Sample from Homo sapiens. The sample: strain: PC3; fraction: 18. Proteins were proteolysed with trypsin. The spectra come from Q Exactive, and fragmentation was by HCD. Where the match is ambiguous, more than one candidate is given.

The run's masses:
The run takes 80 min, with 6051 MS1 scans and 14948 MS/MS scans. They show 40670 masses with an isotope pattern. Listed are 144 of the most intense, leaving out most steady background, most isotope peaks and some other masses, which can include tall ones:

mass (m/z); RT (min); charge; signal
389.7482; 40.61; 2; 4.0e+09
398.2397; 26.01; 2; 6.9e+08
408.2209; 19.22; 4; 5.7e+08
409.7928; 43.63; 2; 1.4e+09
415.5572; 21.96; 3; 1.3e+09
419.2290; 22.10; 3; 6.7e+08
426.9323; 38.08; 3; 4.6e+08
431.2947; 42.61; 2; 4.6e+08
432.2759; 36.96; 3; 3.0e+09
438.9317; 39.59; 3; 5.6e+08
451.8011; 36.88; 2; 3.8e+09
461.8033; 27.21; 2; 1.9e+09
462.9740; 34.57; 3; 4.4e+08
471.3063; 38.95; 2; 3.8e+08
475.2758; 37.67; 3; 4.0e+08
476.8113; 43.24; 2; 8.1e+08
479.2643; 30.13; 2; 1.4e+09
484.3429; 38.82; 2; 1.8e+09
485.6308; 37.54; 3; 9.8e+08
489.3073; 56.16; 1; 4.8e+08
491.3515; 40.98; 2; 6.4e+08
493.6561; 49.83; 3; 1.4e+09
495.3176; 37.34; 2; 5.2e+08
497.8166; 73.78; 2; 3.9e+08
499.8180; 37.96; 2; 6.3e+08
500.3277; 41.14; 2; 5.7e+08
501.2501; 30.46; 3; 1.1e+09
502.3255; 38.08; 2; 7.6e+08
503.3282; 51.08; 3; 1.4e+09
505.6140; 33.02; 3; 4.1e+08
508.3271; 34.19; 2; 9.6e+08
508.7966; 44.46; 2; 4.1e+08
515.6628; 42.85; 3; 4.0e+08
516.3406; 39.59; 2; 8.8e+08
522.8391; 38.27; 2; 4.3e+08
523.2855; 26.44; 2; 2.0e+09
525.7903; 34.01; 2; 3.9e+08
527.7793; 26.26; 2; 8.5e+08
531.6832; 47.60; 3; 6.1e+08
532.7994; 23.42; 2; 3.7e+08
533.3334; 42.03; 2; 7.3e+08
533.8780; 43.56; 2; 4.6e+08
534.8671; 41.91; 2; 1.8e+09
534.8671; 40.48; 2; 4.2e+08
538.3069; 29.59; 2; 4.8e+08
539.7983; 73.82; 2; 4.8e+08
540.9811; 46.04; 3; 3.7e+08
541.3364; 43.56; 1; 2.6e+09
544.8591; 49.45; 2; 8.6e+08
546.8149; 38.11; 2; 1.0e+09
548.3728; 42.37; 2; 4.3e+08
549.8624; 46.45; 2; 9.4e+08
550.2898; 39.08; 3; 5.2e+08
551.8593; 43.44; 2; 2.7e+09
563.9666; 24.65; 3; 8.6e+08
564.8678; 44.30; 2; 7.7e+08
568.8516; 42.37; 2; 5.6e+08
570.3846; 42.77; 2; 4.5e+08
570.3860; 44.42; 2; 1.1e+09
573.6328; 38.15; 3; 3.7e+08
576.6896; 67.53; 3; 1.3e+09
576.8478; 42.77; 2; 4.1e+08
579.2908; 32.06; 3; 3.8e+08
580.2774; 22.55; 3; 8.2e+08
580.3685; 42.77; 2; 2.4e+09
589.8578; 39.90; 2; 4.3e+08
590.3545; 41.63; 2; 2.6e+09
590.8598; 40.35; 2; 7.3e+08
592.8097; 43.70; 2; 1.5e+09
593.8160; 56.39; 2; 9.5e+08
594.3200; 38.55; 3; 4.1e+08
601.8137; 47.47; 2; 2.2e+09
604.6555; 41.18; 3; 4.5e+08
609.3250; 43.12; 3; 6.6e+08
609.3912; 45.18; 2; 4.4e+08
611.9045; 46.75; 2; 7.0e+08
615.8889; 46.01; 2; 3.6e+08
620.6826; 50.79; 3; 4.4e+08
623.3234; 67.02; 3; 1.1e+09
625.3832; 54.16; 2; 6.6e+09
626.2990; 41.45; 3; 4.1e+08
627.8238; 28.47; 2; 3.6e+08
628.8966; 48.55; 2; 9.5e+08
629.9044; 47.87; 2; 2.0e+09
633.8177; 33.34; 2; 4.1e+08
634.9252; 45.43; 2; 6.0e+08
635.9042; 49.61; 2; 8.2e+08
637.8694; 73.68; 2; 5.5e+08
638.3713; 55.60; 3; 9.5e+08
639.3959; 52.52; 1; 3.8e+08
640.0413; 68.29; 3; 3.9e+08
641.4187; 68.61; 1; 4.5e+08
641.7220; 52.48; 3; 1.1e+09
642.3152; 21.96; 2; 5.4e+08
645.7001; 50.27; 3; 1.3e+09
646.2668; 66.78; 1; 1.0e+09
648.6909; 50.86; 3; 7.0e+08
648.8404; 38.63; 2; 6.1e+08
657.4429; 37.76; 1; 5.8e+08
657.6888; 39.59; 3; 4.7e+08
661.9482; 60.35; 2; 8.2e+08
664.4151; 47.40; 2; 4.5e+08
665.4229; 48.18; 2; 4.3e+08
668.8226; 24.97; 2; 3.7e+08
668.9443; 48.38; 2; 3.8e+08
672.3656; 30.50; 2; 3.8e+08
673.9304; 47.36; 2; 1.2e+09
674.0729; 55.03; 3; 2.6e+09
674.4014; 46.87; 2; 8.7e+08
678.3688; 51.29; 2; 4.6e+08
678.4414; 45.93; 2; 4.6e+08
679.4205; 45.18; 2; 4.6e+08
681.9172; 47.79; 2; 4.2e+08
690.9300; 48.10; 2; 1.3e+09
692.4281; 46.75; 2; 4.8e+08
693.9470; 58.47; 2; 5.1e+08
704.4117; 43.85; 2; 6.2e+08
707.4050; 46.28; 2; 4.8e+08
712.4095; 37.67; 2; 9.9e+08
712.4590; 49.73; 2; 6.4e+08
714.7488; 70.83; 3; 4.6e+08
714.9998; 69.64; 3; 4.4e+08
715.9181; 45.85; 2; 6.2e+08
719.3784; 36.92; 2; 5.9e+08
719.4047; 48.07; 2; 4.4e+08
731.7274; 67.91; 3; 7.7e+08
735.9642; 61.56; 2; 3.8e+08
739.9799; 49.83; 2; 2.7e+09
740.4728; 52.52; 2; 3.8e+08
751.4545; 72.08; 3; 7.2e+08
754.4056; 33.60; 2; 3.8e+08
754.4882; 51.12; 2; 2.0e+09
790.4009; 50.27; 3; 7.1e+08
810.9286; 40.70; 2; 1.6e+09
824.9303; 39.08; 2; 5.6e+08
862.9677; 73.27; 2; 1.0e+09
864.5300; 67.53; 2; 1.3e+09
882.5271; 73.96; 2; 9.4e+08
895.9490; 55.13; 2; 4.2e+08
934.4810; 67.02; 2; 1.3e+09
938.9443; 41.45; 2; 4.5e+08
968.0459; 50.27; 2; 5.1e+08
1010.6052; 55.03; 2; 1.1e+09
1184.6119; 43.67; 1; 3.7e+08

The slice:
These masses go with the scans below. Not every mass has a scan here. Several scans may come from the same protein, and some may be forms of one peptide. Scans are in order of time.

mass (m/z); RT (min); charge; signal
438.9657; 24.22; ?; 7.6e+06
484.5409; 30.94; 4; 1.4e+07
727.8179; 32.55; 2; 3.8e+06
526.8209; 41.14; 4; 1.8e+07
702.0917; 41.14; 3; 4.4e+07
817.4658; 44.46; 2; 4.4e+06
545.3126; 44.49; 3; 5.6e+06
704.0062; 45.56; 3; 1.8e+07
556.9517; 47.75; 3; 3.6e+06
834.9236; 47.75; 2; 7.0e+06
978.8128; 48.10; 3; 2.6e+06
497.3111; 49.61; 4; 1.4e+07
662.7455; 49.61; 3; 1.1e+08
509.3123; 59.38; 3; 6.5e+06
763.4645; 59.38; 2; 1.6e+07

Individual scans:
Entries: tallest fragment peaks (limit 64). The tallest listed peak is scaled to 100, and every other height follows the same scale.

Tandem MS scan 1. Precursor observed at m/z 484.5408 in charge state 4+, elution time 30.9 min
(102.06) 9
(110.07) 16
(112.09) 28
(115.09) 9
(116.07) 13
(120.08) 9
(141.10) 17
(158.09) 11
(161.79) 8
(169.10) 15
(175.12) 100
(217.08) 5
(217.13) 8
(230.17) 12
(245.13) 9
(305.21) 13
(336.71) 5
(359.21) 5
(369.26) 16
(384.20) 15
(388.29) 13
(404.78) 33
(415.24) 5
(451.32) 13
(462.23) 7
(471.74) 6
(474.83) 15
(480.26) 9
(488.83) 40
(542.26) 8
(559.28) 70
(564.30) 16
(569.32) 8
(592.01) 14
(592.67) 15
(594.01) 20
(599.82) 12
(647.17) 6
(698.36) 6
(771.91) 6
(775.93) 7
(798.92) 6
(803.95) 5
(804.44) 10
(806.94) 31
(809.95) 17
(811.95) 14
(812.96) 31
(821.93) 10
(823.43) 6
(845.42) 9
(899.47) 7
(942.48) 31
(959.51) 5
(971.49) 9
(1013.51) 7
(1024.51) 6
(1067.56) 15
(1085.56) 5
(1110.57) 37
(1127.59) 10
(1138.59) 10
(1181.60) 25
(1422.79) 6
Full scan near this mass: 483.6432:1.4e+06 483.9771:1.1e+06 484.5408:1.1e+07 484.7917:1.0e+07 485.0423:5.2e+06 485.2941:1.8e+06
Proposed sequence: [TMTpro]-K[TMTpro]APAPFRPASER (prob. 99%)
From: 182 kDa tankyrase-1-binding protein (TNKS1BP1, Q9C0C2)
Assigned peaks: 102.06 = Imm-E, 112.09 = Imm-R-17, 120.08 = Imm-F, 141.10 = AP-28 internal, 158.09 = y1-17, 169.10 = AP internal, 175.12 = y1, 217.08 = SE internal, 217.13 = PF-28 internal, 245.13 = PF internal, 305.21 = whole tag, 369.26 = b1^2, 404.78 = b2^2, 462.23 = y4, 471.74 = y8-17^2, 480.26 = y8^2, 488.83 = b4^2, 542.26 = y5-17, 559.28 = y5, 564.30 = y10^2, 569.32 = PAPFR internal, 599.82 = y11^2, 698.36 = y6-17, 845.42 = y7-17, 942.48 = y8-17, 959.51 = y8, 1013.51 = y9-17, 1110.57 = y10-17, 1127.59 = y10, 1181.60 = y11-17

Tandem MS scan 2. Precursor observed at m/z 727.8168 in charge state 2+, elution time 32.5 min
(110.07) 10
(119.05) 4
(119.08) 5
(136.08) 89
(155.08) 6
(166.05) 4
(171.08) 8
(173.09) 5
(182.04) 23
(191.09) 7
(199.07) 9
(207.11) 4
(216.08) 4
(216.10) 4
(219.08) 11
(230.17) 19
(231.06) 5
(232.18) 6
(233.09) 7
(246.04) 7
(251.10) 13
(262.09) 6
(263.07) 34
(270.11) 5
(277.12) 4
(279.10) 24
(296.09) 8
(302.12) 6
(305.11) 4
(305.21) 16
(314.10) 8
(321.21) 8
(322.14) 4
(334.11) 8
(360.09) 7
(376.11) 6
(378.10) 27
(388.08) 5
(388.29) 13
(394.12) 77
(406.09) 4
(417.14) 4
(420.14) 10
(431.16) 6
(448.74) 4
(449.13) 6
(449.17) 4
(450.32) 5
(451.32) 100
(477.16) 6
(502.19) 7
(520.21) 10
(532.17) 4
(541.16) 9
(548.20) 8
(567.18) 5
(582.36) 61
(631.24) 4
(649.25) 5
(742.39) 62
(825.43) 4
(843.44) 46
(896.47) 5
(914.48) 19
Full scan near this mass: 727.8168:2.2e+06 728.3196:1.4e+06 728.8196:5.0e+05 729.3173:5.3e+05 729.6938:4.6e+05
Proposed sequence: YDDM[Oxidation]ATC[Carbamidomethyl]MK[TMTpro] (prob. 99%)
From: 14-3-3 protein theta (YWHAQ, P27348)
Assigned peaks: 136.08 = Imm-Y, 155.08 = AT-18 internal, 173.09 = AT internal, 191.09 = M[Oxidation]A-28 internal, 219.08 = M[Oxidation]A internal, 231.06 = DD internal, 251.10 = a2, 262.09 = TC[Carbamidomethyl] internal, 263.07 = DM[Oxidation] internal, 279.10 = b2, 305.21 = whole tag, 334.11 = DM[Oxidation]A internal, 376.11 = b3-18, 378.10 = DDM[Oxidation] internal, 394.12 = b3, 448.74 = y5-18^2, 449.13 = DDM[Oxidation]A internal, 451.32 = y1, 477.16 = b4-64, 541.16 = b4, 548.20 = b5-64, 582.36 = y2, 649.25 = b6-64, 742.39 = y3, 825.43 = y4-18, 843.44 = y4, 896.47 = y5-18, 914.48 = y5

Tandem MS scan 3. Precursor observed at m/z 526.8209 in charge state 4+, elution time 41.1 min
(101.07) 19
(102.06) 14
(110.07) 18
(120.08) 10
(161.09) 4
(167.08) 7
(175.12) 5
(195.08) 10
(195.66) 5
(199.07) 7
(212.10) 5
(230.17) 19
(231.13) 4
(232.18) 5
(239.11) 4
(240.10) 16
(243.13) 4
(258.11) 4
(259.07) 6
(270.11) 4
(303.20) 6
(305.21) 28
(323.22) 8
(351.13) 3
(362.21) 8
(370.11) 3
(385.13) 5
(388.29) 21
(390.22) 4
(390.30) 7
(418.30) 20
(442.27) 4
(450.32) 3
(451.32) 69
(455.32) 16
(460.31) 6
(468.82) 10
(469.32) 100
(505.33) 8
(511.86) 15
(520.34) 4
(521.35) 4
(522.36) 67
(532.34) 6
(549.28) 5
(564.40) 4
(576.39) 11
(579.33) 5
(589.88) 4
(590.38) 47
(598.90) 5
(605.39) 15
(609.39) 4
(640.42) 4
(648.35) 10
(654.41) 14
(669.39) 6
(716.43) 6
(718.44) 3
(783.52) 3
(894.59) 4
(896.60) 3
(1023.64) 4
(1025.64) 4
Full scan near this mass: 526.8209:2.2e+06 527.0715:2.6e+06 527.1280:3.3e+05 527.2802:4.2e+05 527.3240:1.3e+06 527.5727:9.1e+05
Proposed sequence: [TMTpro]-ISK[TMTpro]LEQQM[Oxidation]AK[TMTpro] (prob. 99%)
From: Coronin-1C (CORO1C, Q9ULV4)
Assigned peaks: 101.07 = Imm-Q, 102.06 = Imm-E, 240.10 = EQ-18 internal, 243.13 = LE internal, 258.11 = EQ internal, 305.21 = whole tag, 390.30 = a1, 418.30 = b1, 451.32 = y1, 460.31 = b3-18^2, 469.32 = b3^2, 505.33 = b2, 520.34 = SK[TMTpro] internal, 522.36 = y2, 590.38 = b5^2, 605.39 = y3-64, 654.41 = b6^2, 669.39 = y3, 718.44 = b7^2

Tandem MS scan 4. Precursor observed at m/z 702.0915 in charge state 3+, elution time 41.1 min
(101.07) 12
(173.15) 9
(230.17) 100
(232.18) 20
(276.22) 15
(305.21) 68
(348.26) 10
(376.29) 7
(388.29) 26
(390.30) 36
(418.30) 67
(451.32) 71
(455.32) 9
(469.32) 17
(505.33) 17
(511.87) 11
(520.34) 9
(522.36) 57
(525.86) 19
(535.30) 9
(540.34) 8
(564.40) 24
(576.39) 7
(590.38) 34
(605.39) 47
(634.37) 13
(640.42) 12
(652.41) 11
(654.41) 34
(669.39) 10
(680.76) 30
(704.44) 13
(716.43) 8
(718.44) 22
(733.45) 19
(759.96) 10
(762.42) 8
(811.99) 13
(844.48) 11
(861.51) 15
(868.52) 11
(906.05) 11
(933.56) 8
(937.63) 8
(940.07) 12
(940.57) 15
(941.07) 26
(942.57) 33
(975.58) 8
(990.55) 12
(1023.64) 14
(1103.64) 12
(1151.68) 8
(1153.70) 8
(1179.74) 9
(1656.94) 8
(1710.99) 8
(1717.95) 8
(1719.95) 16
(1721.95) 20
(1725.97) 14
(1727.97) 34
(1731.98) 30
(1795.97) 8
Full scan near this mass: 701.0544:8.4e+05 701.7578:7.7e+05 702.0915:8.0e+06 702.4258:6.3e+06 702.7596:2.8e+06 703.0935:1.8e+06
Same neutral mass as scan 3, in a different charge state and at about the same time. The peaks in common include that scan's b2, b3^2, b5^2, b6^2, b7^2, y1, y2 and y3.
Proposed sequence: [TMTpro]-ISK[TMTpro]LEQQM[Oxidation]AK[TMTpro] (prob. 99%)
From: Coronin-1C (CORO1C, Q9ULV4)
Assigned peaks: 101.07 = Imm-Q, 305.21 = whole tag, 390.30 = a1, 418.30 = b1, 451.32 = y1, 469.32 = b3^2, 505.33 = b2, 522.36 = y2, 525.86 = b4^2, 590.38 = b5^2, 605.39 = y3-64, 654.41 = b6^2, 669.39 = y3, 680.76 = parent-64^3, 718.44 = b7^2, 733.45 = y4-64, 861.51 = y5-64, 937.63 = b3, 990.55 = y6-64, 1103.64 = y7-64

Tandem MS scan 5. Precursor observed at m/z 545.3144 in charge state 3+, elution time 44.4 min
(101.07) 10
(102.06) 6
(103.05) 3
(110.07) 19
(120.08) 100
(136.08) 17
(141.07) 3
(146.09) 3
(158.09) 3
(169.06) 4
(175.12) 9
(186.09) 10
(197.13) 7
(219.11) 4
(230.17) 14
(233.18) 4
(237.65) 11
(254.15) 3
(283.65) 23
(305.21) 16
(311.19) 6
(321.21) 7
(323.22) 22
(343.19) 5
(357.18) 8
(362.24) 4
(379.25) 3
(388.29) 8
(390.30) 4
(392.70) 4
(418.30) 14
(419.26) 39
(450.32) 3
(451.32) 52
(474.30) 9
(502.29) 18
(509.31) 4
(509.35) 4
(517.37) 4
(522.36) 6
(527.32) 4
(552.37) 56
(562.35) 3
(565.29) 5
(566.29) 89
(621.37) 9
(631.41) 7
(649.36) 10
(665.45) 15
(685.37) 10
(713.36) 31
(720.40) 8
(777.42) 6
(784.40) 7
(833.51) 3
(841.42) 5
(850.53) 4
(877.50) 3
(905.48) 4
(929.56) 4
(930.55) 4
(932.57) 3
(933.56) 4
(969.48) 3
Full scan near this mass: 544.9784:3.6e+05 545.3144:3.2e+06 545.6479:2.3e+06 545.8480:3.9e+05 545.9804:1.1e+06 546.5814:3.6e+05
Proposed sequence: [TMTpro]-GGM[Oxidation]FAGQLTK[TMTpro] (prob. 99%)
From: Lysophosphatidic acid phosphatase type 6 (ACP6, Q9NPH0)
Assigned peaks: 101.07 = Imm-Q, 120.08 = Imm-F, 158.09 = GQ-28 internal, 186.09 = GQ internal, 219.11 = FA internal, 305.21 = whole tag, 362.24 = b1, 419.26 = b2, 451.32 = y1, 502.29 = b3-64, 552.37 = y2, 566.29 = b3, 649.36 = b4-64, 665.45 = y3, 685.37 = a4, 713.36 = b4, 720.40 = b5-64, 777.42 = b6-64, 784.40 = b5, 833.51 = y5-17, 841.42 = b6, 850.53 = y5, 905.48 = b7-64, 969.48 = b7

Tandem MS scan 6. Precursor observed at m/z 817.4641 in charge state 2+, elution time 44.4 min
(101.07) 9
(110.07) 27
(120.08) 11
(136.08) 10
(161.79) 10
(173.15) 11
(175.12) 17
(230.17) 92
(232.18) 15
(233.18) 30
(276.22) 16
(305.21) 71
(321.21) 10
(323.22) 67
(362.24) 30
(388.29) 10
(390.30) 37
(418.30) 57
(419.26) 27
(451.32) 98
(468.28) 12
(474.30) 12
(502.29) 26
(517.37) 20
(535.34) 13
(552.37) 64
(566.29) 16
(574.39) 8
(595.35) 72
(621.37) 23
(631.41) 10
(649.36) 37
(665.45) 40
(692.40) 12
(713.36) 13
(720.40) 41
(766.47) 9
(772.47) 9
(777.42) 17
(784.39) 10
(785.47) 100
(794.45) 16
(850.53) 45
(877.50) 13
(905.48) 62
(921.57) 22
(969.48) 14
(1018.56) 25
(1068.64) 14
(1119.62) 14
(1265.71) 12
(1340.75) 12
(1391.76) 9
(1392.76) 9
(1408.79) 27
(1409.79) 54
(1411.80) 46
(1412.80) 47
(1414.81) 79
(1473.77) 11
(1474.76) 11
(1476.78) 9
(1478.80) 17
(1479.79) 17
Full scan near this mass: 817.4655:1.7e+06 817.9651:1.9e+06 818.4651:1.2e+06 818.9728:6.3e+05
Same neutral mass as scan 5, at another charge and at about the same time. Recurring here: scan 5's b3, b4, b5, b7, y1, y2, y3 and y5.
Proposed sequence: [TMTpro]-GGM[Oxidation]FAGQLTK[TMTpro] (prob. 99%)
From: Lysophosphatidic acid phosphatase type 6 (ACP6, Q9NPH0)
Assigned peaks: 101.07 = Imm-Q, 120.08 = Imm-F, 305.21 = whole tag, 362.24 = b1, 419.26 = b2, 451.32 = y1, 502.29 = b3-64, 535.34 = y2-17, 552.37 = y2, 566.29 = b3, 649.36 = b4-64, 665.45 = y3, 713.36 = b4, 720.40 = b5-64, 777.42 = b6-64, 784.39 = b5, 785.47 = parent-64^2, 850.53 = y5, 905.48 = b7-64, 921.57 = y6, 969.48 = b7, 1018.56 = b8-64, 1068.64 = y7

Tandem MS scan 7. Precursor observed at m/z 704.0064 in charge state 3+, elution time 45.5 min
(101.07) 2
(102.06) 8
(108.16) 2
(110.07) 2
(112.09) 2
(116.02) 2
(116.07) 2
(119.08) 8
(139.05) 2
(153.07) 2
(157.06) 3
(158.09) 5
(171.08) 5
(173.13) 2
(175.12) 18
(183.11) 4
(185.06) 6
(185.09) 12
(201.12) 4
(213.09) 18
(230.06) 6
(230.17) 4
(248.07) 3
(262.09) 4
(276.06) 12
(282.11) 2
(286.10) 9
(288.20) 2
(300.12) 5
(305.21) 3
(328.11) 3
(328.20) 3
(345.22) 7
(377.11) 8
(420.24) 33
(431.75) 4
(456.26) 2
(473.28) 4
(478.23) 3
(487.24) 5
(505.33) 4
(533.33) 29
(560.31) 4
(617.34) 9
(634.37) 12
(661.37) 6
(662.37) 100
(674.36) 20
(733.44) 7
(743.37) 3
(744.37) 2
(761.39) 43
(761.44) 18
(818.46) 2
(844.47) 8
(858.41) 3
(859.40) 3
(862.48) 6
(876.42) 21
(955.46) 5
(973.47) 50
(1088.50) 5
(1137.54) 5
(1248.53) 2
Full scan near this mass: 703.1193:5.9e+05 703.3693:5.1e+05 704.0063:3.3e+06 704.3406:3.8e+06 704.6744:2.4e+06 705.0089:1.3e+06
Proposed sequence: [TMTpro]-DLEVTC[Carbamidomethyl]DPDSGGSQGLR (prob. 99%)
From: 182 kDa tankyrase-1-binding protein (TNKS1BP1, Q9C0C2)
Assigned peaks: 101.07 = Imm-Q, 102.06 = Imm-E, 112.09 = Imm-R-17, 158.09 = y1-17, 173.13 = VT-28 internal, 175.12 = y1, 183.11 = VT-18 internal, 185.09 = DP-28 internal, 201.12 = VT internal, 213.09 = DP internal, 248.07 = C[Carbamidomethyl]D-28 internal, 262.09 = TC[Carbamidomethyl] internal, 276.06 = C[Carbamidomethyl]D internal, 282.11 = PDS-18 internal, 288.20 = y2, 300.12 = PDS internal, 305.21 = whole tag, 328.11 = DPD internal, 328.20 = y3-17, 345.22 = y3, 377.11 = TC[Carbamidomethyl]D internal, 420.24 = b1, 456.26 = y4-17, 473.28 = y4, 478.23 = y10-18^2, 487.24 = y10^2, 505.33 = a2, 533.33 = b2, 560.31 = y5, 617.34 = y6, 634.37 = a3, 662.37 = b3, 674.36 = y7, 733.44 = a4, 743.37 = y8-18, 744.37 = y8-17, 761.39 = y8, 761.44 = b4, 844.47 = b5-18, 858.41 = y9-18, 862.48 = b5, 876.42 = y9, 955.46 = y10-18, 973.47 = y10, 1088.50 = y11, 1137.54 = b7, 1248.53 = y12

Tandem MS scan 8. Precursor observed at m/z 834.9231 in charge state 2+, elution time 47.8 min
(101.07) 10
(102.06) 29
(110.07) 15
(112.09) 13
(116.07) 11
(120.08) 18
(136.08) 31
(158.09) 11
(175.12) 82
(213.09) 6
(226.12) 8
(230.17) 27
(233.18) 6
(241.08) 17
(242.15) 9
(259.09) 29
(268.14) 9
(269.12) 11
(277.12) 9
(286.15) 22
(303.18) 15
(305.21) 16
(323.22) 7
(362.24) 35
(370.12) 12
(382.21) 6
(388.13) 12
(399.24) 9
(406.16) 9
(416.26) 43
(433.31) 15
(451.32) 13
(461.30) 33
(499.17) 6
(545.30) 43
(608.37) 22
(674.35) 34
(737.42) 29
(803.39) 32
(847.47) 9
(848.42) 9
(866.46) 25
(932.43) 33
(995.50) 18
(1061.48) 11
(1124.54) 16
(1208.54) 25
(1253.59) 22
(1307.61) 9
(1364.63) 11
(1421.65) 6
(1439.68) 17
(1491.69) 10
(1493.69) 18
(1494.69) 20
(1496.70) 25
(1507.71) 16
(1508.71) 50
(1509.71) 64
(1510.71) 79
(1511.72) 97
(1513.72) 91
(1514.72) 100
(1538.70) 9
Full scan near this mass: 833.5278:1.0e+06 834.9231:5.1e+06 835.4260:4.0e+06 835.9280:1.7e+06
Proposed sequence: [TMTpro]-GVFEEEEELQR (prob. 99%)
From: Poly(A) polymerase alpha (PAPOLA, P51003) (or a close relative)
Assigned peaks: 101.07 = Imm-Q, 102.06 = Imm-E, 112.09 = Imm-R-17, 120.08 = Imm-F, 158.09 = y1-17, 175.12 = y1, 286.15 = y2-17, 303.18 = y2, 305.21 = whole tag, 362.24 = b1, 370.12 = EEE-18 internal, 388.13 = EEE internal, 399.24 = y3-17, 406.16 = FEE internal, 416.26 = y3, 433.31 = a2, 461.30 = b2, 545.30 = y4, 608.37 = b3, 674.35 = y5, 737.42 = b4, 803.39 = y6, 866.46 = b5, 932.43 = y7, 995.50 = b6, 1061.48 = y8, 1124.54 = b7, 1208.54 = y9, 1253.59 = b8, 1307.61 = y10

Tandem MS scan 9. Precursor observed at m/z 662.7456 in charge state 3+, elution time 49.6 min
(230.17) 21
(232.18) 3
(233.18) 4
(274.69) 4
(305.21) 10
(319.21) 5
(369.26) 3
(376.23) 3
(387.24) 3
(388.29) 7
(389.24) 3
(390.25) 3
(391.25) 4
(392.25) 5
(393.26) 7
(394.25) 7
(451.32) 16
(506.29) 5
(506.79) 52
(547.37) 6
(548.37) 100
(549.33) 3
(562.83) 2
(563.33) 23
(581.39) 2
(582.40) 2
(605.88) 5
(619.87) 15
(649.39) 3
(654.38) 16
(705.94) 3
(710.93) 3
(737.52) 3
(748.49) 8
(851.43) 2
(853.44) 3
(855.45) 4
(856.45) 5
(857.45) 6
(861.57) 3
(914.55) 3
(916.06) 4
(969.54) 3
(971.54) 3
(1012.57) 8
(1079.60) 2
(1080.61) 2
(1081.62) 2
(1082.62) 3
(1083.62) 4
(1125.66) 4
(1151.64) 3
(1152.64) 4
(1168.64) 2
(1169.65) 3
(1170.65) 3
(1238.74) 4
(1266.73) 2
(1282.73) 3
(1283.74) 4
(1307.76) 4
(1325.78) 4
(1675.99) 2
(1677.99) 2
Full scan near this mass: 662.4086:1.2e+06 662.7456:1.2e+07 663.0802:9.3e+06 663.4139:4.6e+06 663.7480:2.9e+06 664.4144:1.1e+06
Proposed sequence: [TMTpro]-K[TMTpro]C[Carbamidomethyl]DLISIPK[TMTpro] (prob. 99%)
From: Coronin-1C (CORO1C, Q9ULV4)
Assigned peaks: 274.69 = y2^2, 305.21 = whole tag, 369.26 = b1^2, 451.32 = y1, 506.79 = b3^2, 548.37 = y2, 563.33 = b4^2, 619.87 = b5^2, 654.38 = b6-18^2, 710.93 = b7-18^2, 737.52 = b1, 748.49 = y4, 861.57 = y5, 1012.57 = b3, 1125.66 = b4, 1238.74 = b5, 1307.76 = b6-18, 1325.78 = b6

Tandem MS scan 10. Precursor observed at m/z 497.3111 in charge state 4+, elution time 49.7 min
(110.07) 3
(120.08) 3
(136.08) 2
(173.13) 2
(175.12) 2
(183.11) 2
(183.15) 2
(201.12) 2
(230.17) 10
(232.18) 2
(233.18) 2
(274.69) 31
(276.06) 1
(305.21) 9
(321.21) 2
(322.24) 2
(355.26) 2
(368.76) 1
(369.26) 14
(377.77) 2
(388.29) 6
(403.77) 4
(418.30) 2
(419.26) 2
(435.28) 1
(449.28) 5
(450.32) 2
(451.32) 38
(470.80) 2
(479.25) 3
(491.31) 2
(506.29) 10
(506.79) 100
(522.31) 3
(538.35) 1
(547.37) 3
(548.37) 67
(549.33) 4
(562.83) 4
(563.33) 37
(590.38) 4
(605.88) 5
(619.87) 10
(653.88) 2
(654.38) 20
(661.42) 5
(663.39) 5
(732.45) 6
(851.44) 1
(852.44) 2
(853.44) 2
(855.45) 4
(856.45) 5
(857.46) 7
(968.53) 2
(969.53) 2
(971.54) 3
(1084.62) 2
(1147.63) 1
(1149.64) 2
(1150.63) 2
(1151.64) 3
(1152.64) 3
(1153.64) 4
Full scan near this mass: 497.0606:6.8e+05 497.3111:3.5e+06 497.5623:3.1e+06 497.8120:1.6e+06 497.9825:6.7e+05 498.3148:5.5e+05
The same neutral mass as scan 9, at another charge and at about the same time. Shared peaks include that scan's b1^2, b3^2, b4^2, b5^2, y1, y2 and y2^2.
Proposed sequence: [TMTpro]-K[TMTpro]C[Carbamidomethyl]DLISIPK[TMTpro] (prob. 99%)
From: Coronin-1C (CORO1C, Q9ULV4)
Assigned peaks: 173.13 = IS-28 internal, 183.11 = IS-18 internal, 201.12 = IS internal, 274.69 = y2^2, 276.06 = C[Carbamidomethyl]D internal, 305.21 = whole tag, 369.26 = b1^2, 449.28 = b2^2, 451.32 = y1, 506.79 = b3^2, 548.37 = y2, 563.33 = b4^2, 619.87 = b5^2, 654.38 = b6-18^2, 663.39 = b6^2

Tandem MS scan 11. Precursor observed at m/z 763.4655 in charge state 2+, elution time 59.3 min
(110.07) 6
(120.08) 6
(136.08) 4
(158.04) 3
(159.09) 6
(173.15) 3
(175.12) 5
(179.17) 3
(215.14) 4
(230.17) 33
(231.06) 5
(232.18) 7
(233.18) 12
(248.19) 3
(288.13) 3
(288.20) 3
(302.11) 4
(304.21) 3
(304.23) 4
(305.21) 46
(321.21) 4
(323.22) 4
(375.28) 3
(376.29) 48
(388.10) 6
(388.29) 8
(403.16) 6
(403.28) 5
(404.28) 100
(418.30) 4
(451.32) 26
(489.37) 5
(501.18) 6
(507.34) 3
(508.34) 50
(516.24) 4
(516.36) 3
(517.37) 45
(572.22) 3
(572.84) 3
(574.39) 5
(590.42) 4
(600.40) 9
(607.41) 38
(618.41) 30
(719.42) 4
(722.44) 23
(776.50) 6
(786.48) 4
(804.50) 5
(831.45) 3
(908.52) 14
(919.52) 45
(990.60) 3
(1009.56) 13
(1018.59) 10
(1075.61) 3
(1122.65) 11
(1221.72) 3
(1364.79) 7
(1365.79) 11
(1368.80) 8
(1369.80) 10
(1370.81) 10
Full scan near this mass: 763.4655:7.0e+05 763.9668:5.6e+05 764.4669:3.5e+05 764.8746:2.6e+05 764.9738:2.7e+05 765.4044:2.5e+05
Proposed sequence: [TMTpro]-VLTWDVGK[TMTpro] (prob. 99%)
From: AP-3 complex subunit mu-1 (AP3M1, Q9Y2T2)
Assigned peaks: 159.09 = Imm-W, 215.14 = LT internal, 288.13 = TW internal, 302.11 = WD internal, 305.21 = whole tag, 376.29 = a1, 403.16 = TWD internal, 404.28 = b1, 451.32 = y1, 489.37 = a2, 508.34 = y2, 516.24 = LTWD internal, 517.37 = b2, 590.42 = a3, 600.40 = b3-18, 607.41 = y3, 618.41 = b3, 722.44 = y4, 776.50 = a4, 786.48 = b4-18, 804.50 = b4, 908.52 = y5, 919.52 = b5, 990.60 = a6, 1009.56 = y6, 1018.59 = b6, 1075.61 = b7, 1122.65 = y7

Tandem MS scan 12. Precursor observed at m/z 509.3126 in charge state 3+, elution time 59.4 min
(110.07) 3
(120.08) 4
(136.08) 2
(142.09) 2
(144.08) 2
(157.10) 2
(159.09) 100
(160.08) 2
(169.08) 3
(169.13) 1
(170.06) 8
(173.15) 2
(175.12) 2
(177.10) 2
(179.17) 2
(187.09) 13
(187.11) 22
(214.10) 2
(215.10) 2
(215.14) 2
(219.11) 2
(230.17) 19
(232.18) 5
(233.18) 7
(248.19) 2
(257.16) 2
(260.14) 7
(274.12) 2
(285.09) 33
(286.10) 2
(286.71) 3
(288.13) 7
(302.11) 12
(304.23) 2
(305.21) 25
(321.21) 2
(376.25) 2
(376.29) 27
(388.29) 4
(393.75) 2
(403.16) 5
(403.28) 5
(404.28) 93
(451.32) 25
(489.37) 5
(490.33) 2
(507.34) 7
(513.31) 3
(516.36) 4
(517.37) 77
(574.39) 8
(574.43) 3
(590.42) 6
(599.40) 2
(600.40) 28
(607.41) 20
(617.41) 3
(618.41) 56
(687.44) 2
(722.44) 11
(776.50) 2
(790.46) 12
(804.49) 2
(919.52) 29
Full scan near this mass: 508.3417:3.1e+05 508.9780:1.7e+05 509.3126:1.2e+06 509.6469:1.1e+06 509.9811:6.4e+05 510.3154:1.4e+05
The same neutral mass as scan 11, in a different charge state and at about the same time. Recurring here: that scan's b1, b2, b3, b4, b5, y1, y3 and y4.
Proposed sequence: [TMTpro]-VLTWDVGK[TMTpro] (prob. 98%)
From: AP-3 complex subunit mu-1 (AP3M1, Q9Y2T2)
Assigned peaks: 157.10 = VG internal, 159.09 = Imm-W, 187.11 = DV-28 internal, 215.10 = DV internal, 215.14 = LT internal, 260.14 = TW-28 internal, 274.12 = WD-28 internal, 288.13 = TW internal, 302.11 = WD internal, 305.21 = whole tag, 376.29 = a1, 403.16 = TWD internal, 404.28 = b1, 451.32 = y1, 489.37 = a2, 490.33 = y2-18, 517.37 = b2, 590.42 = a3, 600.40 = b3-18, 607.41 = y3, 618.41 = b3, 722.44 = y4, 776.50 = a4, 804.49 = b4, 919.52 = b5

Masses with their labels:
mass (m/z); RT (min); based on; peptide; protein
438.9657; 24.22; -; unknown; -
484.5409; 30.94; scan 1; [TMTpro]-K[TMTpro]APAPFRPASER; TNKS1BP1
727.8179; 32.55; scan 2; YDDM[Oxidation]ATC[Carbamidomethyl]MK[TMTpro]; YWHAQ
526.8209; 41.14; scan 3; [TMTpro]-ISK[TMTpro]LEQQM[Oxidation]AK[TMTpro]; CORO1C
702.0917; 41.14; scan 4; [TMTpro]-ISK[TMTpro]LEQQM[Oxidation]AK[TMTpro]; CORO1C
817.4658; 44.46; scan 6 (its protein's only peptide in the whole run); [TMTpro]-GGM[Oxidation]FAGQLTK[TMTpro]; ACP6 (rests on one peptide)
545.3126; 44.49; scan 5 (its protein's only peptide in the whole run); [TMTpro]-GGM[Oxidation]FAGQLTK[TMTpro]; ACP6 (rests on one peptide)
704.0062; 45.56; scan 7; [TMTpro]-DLEVTC[Carbamidomethyl]DPDSGGSQGLR; TNKS1BP1
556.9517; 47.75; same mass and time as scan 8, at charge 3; [TMTpro]-GVFEEEEELQR; PAPOLA (or a close relative)
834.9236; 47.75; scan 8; [TMTpro]-GVFEEEEELQR; PAPOLA (or a close relative)
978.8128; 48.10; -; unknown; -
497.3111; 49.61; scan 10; [TMTpro]-K[TMTpro]C[Carbamidomethyl]DLISIPK[TMTpro]; CORO1C
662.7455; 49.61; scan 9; [TMTpro]-K[TMTpro]C[Carbamidomethyl]DLISIPK[TMTpro]; CORO1C
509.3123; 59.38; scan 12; [TMTpro]-VLTWDVGK[TMTpro]; AP3M1
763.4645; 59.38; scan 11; [TMTpro]-VLTWDVGK[TMTpro]; AP3M1

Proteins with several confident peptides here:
- Scans 1 and 7: 2 peptides of 182 kDa tankyrase-1-binding protein (TNKS1BP1, Q9C0C2). These scans cover residues 144-155 and 1319-1335 of its 1729 residues.
- Scans 3, 4, 9 and 10: 2 peptides of Coronin-1C (CORO1C, Q9ULV4). These scans cover residues 419-427 and 462-471 of its 474 residues.